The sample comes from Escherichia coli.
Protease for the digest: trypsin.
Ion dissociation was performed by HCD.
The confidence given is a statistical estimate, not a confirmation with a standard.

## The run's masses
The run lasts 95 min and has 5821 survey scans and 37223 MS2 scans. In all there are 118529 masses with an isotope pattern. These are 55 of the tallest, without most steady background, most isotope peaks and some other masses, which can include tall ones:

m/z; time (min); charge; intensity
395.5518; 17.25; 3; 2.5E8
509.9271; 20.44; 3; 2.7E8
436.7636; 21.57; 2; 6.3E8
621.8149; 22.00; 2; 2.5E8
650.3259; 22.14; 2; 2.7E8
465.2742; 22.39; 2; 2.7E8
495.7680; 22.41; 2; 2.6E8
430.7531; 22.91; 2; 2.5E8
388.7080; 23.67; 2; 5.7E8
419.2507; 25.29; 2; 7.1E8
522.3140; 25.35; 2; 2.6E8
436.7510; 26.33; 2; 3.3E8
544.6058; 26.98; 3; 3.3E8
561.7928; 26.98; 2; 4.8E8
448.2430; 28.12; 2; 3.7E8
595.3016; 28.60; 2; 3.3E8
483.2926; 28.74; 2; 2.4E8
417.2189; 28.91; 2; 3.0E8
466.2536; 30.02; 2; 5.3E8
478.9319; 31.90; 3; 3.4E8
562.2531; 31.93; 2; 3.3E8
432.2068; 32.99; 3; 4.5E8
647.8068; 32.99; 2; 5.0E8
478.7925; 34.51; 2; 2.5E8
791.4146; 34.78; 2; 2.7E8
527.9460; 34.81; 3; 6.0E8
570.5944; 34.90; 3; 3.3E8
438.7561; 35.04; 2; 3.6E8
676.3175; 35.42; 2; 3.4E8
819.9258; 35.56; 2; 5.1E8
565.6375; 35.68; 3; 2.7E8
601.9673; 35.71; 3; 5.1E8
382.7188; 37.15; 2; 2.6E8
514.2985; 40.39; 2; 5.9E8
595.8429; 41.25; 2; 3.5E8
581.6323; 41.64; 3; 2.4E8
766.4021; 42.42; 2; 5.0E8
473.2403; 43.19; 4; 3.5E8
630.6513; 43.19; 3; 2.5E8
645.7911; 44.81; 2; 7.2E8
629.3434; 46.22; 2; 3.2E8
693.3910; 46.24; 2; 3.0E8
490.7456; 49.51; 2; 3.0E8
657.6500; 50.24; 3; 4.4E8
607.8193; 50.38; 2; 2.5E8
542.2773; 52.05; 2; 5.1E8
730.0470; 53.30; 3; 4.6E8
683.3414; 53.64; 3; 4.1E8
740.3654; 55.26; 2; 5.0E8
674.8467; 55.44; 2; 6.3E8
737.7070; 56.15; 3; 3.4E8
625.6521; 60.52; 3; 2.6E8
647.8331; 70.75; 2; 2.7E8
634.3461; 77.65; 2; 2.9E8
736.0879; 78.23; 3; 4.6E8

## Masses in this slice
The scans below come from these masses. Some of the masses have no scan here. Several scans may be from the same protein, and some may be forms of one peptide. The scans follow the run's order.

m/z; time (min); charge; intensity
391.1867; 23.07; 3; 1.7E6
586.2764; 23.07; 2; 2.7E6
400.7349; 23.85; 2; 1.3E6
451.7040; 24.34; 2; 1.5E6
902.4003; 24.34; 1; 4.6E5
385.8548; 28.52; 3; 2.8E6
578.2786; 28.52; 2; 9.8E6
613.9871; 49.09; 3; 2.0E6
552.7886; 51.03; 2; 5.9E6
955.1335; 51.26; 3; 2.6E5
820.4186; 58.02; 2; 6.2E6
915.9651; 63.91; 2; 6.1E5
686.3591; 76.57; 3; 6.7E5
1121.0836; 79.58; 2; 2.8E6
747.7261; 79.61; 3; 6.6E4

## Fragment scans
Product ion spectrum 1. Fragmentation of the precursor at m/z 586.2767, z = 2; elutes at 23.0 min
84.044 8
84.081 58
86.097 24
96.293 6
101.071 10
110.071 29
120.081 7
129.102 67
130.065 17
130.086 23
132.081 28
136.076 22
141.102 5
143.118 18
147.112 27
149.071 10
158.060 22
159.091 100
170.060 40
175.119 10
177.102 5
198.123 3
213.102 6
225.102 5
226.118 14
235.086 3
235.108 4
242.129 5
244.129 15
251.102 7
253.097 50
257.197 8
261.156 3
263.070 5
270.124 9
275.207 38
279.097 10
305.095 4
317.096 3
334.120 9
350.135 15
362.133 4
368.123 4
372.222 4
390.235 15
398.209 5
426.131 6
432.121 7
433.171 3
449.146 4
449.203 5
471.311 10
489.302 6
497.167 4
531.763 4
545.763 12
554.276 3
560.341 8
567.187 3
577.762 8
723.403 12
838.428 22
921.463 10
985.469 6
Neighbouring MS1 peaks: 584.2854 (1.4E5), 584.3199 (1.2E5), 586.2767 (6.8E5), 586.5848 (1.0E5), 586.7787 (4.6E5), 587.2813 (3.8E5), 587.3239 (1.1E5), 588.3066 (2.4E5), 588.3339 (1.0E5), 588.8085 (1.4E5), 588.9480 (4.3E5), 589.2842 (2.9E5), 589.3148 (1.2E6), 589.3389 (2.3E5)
Fragment ions:
147.112  y1 +K
275.207  y2 +K
390.235  y3 +D
489.302  y4 +V
560.341  y5 +A
723.403  y6 +Y
838.428  y7 +D
985.469  y8 +M[Oxidation]
334.120  b2 +WM[Oxidation]
449.146  b3 +D
129.102  y1-18
130.086  y1-17
257.197  y2-18
372.222  y3-18
921.463  y8-64
270.124  b2-64
554.276  precursor-64(2+)
577.762  precursor-17(2+)
350.135  internal DYA
426.131  internal M[Oxidation]DY
449.203  internal DYAV
497.167  internal M[Oxidation]DYA
84.081  Imm-K-17
136.076  Imm-Y
159.091  Imm-W
Proposed sequence: WM[Oxidation]DYAVDKK
Confidence in the match: 0.99
Protein: Molybdate-binding protein ModA (modA, P37329)

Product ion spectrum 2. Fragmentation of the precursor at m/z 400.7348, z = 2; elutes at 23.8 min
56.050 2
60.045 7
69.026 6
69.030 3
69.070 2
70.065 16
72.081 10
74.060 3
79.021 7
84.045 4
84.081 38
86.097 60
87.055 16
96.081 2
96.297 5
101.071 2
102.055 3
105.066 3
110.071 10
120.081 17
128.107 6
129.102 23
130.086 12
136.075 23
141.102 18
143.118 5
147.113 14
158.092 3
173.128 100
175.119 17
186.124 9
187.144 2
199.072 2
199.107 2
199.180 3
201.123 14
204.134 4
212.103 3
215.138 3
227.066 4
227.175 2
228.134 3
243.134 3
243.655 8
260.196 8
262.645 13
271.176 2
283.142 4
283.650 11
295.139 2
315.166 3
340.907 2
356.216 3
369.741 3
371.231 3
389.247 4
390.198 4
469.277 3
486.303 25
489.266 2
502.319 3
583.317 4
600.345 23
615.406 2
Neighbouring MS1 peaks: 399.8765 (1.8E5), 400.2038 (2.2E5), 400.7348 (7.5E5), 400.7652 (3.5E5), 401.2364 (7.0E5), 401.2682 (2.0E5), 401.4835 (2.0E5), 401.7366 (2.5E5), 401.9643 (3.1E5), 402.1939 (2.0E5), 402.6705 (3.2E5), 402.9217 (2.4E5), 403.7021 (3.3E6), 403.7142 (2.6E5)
Fragment ions:
175.119  y1 +R
389.247  y3 +TI
486.303  y4 +P
243.655  y4(2+)
600.345  y5 +N
201.123  b2 +SI
315.166  b3 +N
158.092  y1-17
271.176  y2-17
469.277  y4-17
583.317  y5-17
60.045  a1
173.128  a2
187.144  internal TI-28
199.107  internal PT
212.103  internal NP
215.138  internal TI
228.134  internal IN
70.065  Imm-P
74.060  Imm-T
86.097  Imm-L/I
87.055  Imm-N
Proposed sequence: SINPTIR
Confidence in the match: 0.98
Protein: L-threonine dehydratase catabolic TdcB (tdcB, P0AGF8)

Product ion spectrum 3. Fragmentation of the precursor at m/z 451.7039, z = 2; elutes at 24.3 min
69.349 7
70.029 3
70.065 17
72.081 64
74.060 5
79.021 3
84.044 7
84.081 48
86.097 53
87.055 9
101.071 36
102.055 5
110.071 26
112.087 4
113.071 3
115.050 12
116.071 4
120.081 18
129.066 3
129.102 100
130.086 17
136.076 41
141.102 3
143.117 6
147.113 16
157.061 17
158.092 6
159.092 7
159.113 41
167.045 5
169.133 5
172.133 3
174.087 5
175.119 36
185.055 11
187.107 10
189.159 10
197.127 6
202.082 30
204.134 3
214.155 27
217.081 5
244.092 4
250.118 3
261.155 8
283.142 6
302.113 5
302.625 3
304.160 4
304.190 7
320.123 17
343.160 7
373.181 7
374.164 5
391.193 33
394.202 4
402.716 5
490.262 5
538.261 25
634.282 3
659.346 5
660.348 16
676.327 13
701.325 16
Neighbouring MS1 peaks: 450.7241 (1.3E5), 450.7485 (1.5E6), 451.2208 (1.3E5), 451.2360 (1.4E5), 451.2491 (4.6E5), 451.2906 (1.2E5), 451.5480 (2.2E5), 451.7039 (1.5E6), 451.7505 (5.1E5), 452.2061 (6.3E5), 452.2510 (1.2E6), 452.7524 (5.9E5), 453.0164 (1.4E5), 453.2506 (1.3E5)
Fragment ions:
175.119  y1 +R
304.160  y2 +E
391.193  y3 +S
538.261  y4 +F
701.325  y5 +Y
202.082  b2 +SN
158.092  y1-17
373.181  y3-18
374.164  y3-17
185.055  b2-17
174.087  a2
84.044  Imm-E-18
87.055  Imm-N
102.055  Imm-E
112.087  Imm-R-17
120.081  Imm-F
136.076  Imm-Y
Proposed sequence: SNYFSER
Confidence in the match: 0.99
Protein: L-threonine dehydratase catabolic TdcB (tdcB, P0AGF8)

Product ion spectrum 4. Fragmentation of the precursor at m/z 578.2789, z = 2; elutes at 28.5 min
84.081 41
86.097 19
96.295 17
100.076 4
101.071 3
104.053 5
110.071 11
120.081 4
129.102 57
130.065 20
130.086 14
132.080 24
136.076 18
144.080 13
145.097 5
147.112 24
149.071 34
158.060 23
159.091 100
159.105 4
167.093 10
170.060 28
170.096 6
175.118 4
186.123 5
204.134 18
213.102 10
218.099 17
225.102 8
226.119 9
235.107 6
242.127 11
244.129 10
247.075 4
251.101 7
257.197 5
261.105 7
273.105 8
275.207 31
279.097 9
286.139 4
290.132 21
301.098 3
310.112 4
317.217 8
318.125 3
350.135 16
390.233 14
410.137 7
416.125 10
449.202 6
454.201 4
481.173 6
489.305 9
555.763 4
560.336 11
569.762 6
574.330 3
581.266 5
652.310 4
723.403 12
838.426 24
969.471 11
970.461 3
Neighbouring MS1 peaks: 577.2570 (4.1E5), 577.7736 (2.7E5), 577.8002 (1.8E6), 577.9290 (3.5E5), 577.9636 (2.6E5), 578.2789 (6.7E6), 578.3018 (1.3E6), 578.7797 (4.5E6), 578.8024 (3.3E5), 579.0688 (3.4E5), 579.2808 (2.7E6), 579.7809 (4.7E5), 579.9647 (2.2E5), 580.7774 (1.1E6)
Relative to scan 1, this peptide measures about 16.00 Da lighter. Shared peaks include that scan's y1, y2, y3, y4, y5, y6 and y7. Moved by the same mass: scan 1's b2 to 318.125, y8 to 969.471.
Fragment ions:
147.112  y1 +K
275.207  y2 +K
390.233  y3 +D
489.305  y4 +V
560.336  y5 +A
723.403  y6 +Y
838.426  y7 +D
969.471  y8 +M
318.125  b2 +WM
129.102  y1-18
130.086  y1-17
257.197  y2-18
290.132  a2
569.762  precursor-17(2+)
286.139  internal AVD
350.135  internal DYA
410.137  internal MDY
449.202  internal DYAV
481.173  internal MDYA
84.081  Imm-K-17
104.053  Imm-M
136.076  Imm-Y
159.091  Imm-W
Proposed sequence: WMDYAVDKK
Confidence in the match: 0.99
Protein: Molybdate-binding protein ModA (modA, P37329)

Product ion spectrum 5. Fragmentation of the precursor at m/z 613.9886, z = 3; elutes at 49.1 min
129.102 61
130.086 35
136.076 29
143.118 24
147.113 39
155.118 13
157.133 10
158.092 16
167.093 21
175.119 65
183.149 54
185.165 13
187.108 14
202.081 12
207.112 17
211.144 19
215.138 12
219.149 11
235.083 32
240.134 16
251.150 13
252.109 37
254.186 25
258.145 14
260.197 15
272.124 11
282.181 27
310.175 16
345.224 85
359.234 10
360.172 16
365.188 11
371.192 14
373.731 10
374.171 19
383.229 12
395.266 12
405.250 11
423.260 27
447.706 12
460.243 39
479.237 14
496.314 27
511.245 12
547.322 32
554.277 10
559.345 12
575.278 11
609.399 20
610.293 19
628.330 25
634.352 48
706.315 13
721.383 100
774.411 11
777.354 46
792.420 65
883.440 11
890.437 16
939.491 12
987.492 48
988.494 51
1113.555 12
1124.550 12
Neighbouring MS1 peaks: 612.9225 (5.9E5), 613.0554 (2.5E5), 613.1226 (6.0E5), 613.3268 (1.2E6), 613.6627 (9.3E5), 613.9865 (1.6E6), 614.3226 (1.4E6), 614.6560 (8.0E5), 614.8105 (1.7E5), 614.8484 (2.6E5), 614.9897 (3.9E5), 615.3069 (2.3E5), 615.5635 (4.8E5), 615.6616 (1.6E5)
Fragment ions:
175.119  y1 +R
547.322  y5
634.352  y6 +S
721.383  y7 +S
792.420  y8 +A
939.491  y9 +F
1113.555  y11 +SS
258.145  b2 +EK
628.330  b6
158.092  y1-17
774.411  y8-18
240.134  b2-18
272.124  internal GVD
371.192  internal GVDV
Proposed sequence: EKGVDVVSSFASSSTLAR
Confidence in the match: 0.99
Protein: Molybdate-binding protein ModA (modA, P37329)

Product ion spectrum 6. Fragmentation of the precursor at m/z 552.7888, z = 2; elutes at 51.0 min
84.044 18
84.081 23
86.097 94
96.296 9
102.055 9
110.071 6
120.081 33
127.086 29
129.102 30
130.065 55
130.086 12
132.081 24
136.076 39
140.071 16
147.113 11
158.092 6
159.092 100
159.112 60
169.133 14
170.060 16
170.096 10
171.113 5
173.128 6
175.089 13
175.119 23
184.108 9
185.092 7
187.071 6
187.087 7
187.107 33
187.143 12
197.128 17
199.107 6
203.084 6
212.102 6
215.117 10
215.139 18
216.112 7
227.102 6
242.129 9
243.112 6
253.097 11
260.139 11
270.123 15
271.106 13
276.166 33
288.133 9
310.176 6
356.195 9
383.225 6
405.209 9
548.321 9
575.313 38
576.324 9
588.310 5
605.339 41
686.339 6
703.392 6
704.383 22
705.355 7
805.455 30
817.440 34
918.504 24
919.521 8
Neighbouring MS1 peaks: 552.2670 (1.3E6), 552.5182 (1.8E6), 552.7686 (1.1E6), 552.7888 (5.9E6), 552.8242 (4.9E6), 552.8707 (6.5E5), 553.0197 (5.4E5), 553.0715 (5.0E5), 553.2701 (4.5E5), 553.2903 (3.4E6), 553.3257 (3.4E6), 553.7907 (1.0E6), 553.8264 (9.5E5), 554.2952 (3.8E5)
Fragment ions:
175.119  y1 +R
276.166  y2 +T
405.209  y3 +E
575.313  y5 +GI
817.440  y7 +LE
288.133  b2 +WT
158.092  y1-17
686.339  y6-18
270.123  b2-18
260.139  a2
84.044  Imm-E-18
86.097  Imm-L/I
102.055  Imm-E
159.092  Imm-W
Proposed sequence: WTLEGIETR
Confidence in the match: 0.99
Protein: Intermembrane phospholipid transport system lipoprotein MlaA (mlaA, P76506)

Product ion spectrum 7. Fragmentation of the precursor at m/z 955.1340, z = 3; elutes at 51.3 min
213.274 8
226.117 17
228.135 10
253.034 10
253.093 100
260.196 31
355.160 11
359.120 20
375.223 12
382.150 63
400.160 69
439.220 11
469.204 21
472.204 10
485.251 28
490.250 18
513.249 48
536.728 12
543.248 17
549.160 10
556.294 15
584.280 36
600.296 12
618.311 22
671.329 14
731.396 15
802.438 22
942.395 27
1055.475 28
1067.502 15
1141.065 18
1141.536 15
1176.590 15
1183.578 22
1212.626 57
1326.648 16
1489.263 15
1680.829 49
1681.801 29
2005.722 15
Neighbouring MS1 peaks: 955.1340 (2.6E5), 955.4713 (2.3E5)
Fragment ions:
260.196  y2 +LK
375.223  y3 +D
490.250  y4 +D
618.311  y5 +Q
731.396  y6 +I
802.438  y7 +A
1212.626  y11
1326.648  y12 +N
1680.829  y15 +PQE
253.093  b2 +HD
400.160  b3 +F
513.249  b4 +I
584.280  b5 +A
942.395  b9
1055.475  b10 +L
1183.578  b11 +K
600.296  y5-18
382.150  b3-18
485.251  a4
226.117  internal PQ
355.160  internal PQE
359.120  internal QDD
469.204  internal PQEN
472.204  internal IQDD
Proposed sequence: HDFIAN[Deamidated]GGELKPQENPNAQAIQDDLK
Confidence in the match: 0.85
Competing matches: none of these (0.15)
Protein: Intermembrane phospholipid transport system lipoprotein MlaA (mlaA, P76506)

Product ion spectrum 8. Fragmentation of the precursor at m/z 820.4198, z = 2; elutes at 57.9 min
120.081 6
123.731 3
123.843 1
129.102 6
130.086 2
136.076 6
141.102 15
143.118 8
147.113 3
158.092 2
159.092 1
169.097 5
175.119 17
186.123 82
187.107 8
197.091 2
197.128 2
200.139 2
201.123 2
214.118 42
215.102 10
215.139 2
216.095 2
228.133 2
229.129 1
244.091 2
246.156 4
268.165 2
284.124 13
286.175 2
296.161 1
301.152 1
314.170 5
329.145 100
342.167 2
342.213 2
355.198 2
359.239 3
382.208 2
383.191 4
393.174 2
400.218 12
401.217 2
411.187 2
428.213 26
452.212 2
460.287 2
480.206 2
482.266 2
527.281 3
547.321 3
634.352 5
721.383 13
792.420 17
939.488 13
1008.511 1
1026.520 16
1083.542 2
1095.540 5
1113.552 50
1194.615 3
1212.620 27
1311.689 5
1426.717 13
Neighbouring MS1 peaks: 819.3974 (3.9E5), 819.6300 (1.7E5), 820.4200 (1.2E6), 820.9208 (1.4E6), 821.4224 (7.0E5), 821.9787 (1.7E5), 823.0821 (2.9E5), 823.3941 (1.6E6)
Relative to scan 5, this peptide measures about 200.12 Da lighter. Recurring here: scan 5's y1, y5, y6, y7, y8, y9 and y11. Shifted by that mass: scan 5's b6 to 428.213 (b4 here).
Fragment ions:
175.119  y1 +R
246.156  y2 +A
359.239  y3 +L
460.287  y4 +T
547.321  y5 +S
634.352  y6 +S
721.383  y7 +S
792.420  y8 +A
939.488  y9 +F
1026.520  y10 +S
1113.552  y11 +S
1212.620  y12 +V
1311.689  y13 +V
1426.717  y14 +D
214.118  b2 +[Carbamidomethyl]-GV
329.145  b3 +D
428.213  b4 +V
527.281  b5 +V
158.092  y1-17
229.129  y2-17
342.213  y3-17
1008.511  y10-18
1095.540  y11-18
1194.615  y12-18
186.123  a2
301.152  a3
400.218  a4
169.097  internal VS-18
187.107  internal VS
197.128  internal TL-18
215.102  internal VD
215.139  internal TL
268.165  internal VVS-18
286.175  internal VVS
314.170  internal VDV
393.174  internal SSFA
120.081  Imm-F
Proposed sequence: [Carbamidomethyl]-GVDVVSSFASSSTLAR
Confidence in the match: 0.65
Competing matches: none of these (0.35)
Protein: Molybdate-binding protein ModA (modA, P37329), if the peptide is right

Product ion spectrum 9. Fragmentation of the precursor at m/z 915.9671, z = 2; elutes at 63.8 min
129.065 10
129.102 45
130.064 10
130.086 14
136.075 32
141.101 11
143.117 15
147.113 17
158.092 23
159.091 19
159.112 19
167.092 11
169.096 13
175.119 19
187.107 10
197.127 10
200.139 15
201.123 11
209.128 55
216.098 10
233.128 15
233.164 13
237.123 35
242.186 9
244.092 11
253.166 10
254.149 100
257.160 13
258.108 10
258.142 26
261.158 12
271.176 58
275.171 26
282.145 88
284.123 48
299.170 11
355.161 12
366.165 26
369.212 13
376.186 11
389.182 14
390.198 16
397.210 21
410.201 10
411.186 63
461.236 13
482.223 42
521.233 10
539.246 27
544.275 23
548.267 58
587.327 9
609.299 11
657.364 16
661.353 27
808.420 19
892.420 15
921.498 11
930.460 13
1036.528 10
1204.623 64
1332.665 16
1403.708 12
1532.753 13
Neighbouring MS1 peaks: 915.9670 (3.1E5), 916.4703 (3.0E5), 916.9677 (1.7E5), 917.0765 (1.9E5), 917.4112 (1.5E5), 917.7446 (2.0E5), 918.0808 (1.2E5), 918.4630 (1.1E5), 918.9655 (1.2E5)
Fragment ions: nothing assigned
Proposed sequence: unknown

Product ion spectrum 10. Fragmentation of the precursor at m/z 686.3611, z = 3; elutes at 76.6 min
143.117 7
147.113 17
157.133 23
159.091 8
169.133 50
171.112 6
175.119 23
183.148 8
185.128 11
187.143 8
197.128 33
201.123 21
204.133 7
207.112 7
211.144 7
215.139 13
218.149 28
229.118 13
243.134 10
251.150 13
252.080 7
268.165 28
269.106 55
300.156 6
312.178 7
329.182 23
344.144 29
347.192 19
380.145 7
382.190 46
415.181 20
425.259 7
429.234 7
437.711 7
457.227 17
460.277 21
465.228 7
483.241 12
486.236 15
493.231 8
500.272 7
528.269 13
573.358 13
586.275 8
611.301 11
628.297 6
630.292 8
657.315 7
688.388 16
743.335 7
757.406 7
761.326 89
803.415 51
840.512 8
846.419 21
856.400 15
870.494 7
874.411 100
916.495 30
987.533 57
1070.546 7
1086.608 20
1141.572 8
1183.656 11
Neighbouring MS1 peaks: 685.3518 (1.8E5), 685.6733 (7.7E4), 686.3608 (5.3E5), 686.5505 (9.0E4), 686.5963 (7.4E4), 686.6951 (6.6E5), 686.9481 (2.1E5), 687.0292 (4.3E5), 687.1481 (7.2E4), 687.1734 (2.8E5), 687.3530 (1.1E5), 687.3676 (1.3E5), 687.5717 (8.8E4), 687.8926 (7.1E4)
Fragment ions:
147.113  y1 +K
218.149  y2 +A
347.192  y3 +E
460.277  y4 +I
573.358  y5 +I
688.388  y6 +D
803.415  y7 +D
916.495  y8 +I
987.533  y9 +A
1086.608  y10 +V
1183.656  y11 +P
269.106  b2 +MH
382.190  b3 +I
483.241  b4 +T
761.326  b6 +YD
874.411  b7 +L
437.711  b7(2+)
486.236  b8(2+) +P
1141.572  b10 +VA
201.123  y2-17
329.182  y3-18
465.228  b4-18
628.297  b5-18
856.400  b7-18
846.419  a7
143.117  internal VA-28
157.133  internal AI-28
169.133  internal PV-28
171.112  internal VA
183.148  internal LP-28
185.128  internal AI
187.143  internal IT-28
197.128  internal PV
211.144  internal LP
215.139  internal IT
229.118  internal DL
243.134  internal IE
251.150  internal HI
268.165  internal PVA
300.156  internal AID
344.144  internal IDD
380.145  internal TYD
415.181  internal AIDD
457.227  internal IDDI
493.231  internal ITYD
611.301  internal PVAIDD
Proposed sequence: MHITYDLPVAIDDIIEAK
Confidence in the match: 0.99
Protein: L-threonine dehydratase catabolic TdcB (tdcB, P0AGF8)

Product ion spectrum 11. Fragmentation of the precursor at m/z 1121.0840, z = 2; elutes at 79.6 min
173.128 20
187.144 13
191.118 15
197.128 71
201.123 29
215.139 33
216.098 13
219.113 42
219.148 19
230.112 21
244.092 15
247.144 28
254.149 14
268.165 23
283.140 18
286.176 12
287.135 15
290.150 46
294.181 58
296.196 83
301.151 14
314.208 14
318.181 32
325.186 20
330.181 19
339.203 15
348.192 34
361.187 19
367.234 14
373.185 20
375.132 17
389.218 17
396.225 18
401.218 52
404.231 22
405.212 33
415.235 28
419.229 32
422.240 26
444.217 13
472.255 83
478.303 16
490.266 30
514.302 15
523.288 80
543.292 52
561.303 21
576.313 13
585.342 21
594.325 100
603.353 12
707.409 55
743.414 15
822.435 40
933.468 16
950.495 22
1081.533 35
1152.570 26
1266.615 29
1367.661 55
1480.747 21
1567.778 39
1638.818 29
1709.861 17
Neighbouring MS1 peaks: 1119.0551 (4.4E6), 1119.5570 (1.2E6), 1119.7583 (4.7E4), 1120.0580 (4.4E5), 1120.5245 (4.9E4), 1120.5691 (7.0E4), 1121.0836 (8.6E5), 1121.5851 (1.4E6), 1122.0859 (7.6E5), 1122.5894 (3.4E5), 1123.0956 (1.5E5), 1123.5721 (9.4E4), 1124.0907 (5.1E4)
Fragment ions:
294.181  y2 +FK
422.240  y3 +Q
523.288  y4 +T
594.325  y5 +A
707.409  y6 +I
822.435  y7 +D
950.495  y8 +Q
1081.533  y9 +M
1152.570  y10 +A
1266.615  y11 +N
1367.661  y12 +T
1480.747  y13 +L
1567.778  y14 +S
1638.818  y15 +A
1709.861  y16 +A
215.139  b2 +IT
314.208  b3 +V
603.353  b6 +FAA
404.231  y3-18
405.212  y3-17
576.313  y5-18
933.468  y8-17
197.128  b2-18
296.196  b3-18
514.302  b5-18
585.342  b6-18
743.414  b8-18
187.144  a2
173.128  internal TV-28
191.118  internal FA-28
201.123  internal TV
216.098  internal TN
219.113  internal FA
219.148  internal VF-28
230.112  internal TQ
244.092  internal QD
247.144  internal VF
268.165  internal IAT-18
283.140  internal ATQ-18
286.176  internal IAT
287.135  internal TNA
290.150  internal FAA
301.151  internal ATQ
318.181  internal VFA
330.181  internal TVF-18
348.192  internal TVF
361.187  internal FAAA
375.132  internal MQD
389.218  internal VFAA
419.229  internal TVFA
Proposed sequence: ITVFAAASLTNAMQDIATQFK
Confidence in the match: 0.99
Protein: Molybdate-binding protein ModA (modA, P37329)

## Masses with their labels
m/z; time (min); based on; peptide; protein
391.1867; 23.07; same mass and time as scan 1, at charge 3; WM[Oxidation]DYAVDKK; modA
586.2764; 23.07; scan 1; WM[Oxidation]DYAVDKK; modA
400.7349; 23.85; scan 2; SINPTIR; tdcB
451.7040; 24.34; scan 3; SNYFSER; tdcB
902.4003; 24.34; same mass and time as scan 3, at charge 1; SNYFSER; tdcB
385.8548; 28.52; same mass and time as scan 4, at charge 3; WMDYAVDKK; modA
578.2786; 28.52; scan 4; WMDYAVDKK; modA
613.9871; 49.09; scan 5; EKGVDVVSSFASSSTLAR; modA
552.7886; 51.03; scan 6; WTLEGIETR; mlaA
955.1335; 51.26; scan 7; HDFIAN[Deamidated]GGELKPQENPNAQAIQDDLK; mlaA
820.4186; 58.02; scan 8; [Carbamidomethyl]-GVDVVSSFASSSTLAR (uncertain); modA, if the peptide is right
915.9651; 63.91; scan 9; no label; -
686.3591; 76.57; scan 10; MHITYDLPVAIDDIIEAK; tdcB
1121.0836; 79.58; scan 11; ITVFAAASLTNAMQDIATQFK; modA
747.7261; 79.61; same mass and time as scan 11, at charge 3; ITVFAAASLTNAMQDIATQFK; modA

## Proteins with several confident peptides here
- Scans 1, 4, 5 and 11: 3 peptides of Molybdate-binding protein ModA (modA, P37329). These scans cover residues 29-49, 51-68 and 86-94 of its 257 residues. Scan 8 may belong here too.
- Scans 2, 3 and 10: 3 peptides of L-threonine dehydratase catabolic TdcB (tdcB, P0AGF8). These scans cover residues 1-18, 33-39 and 198-204 of its 329 residues.
- Scans 6 and 7: 2 peptides of Intermembrane phospholipid transport system lipoprotein MlaA (mlaA, P76506). These scans cover residues 185-193 and 221-246 of its 251 residues.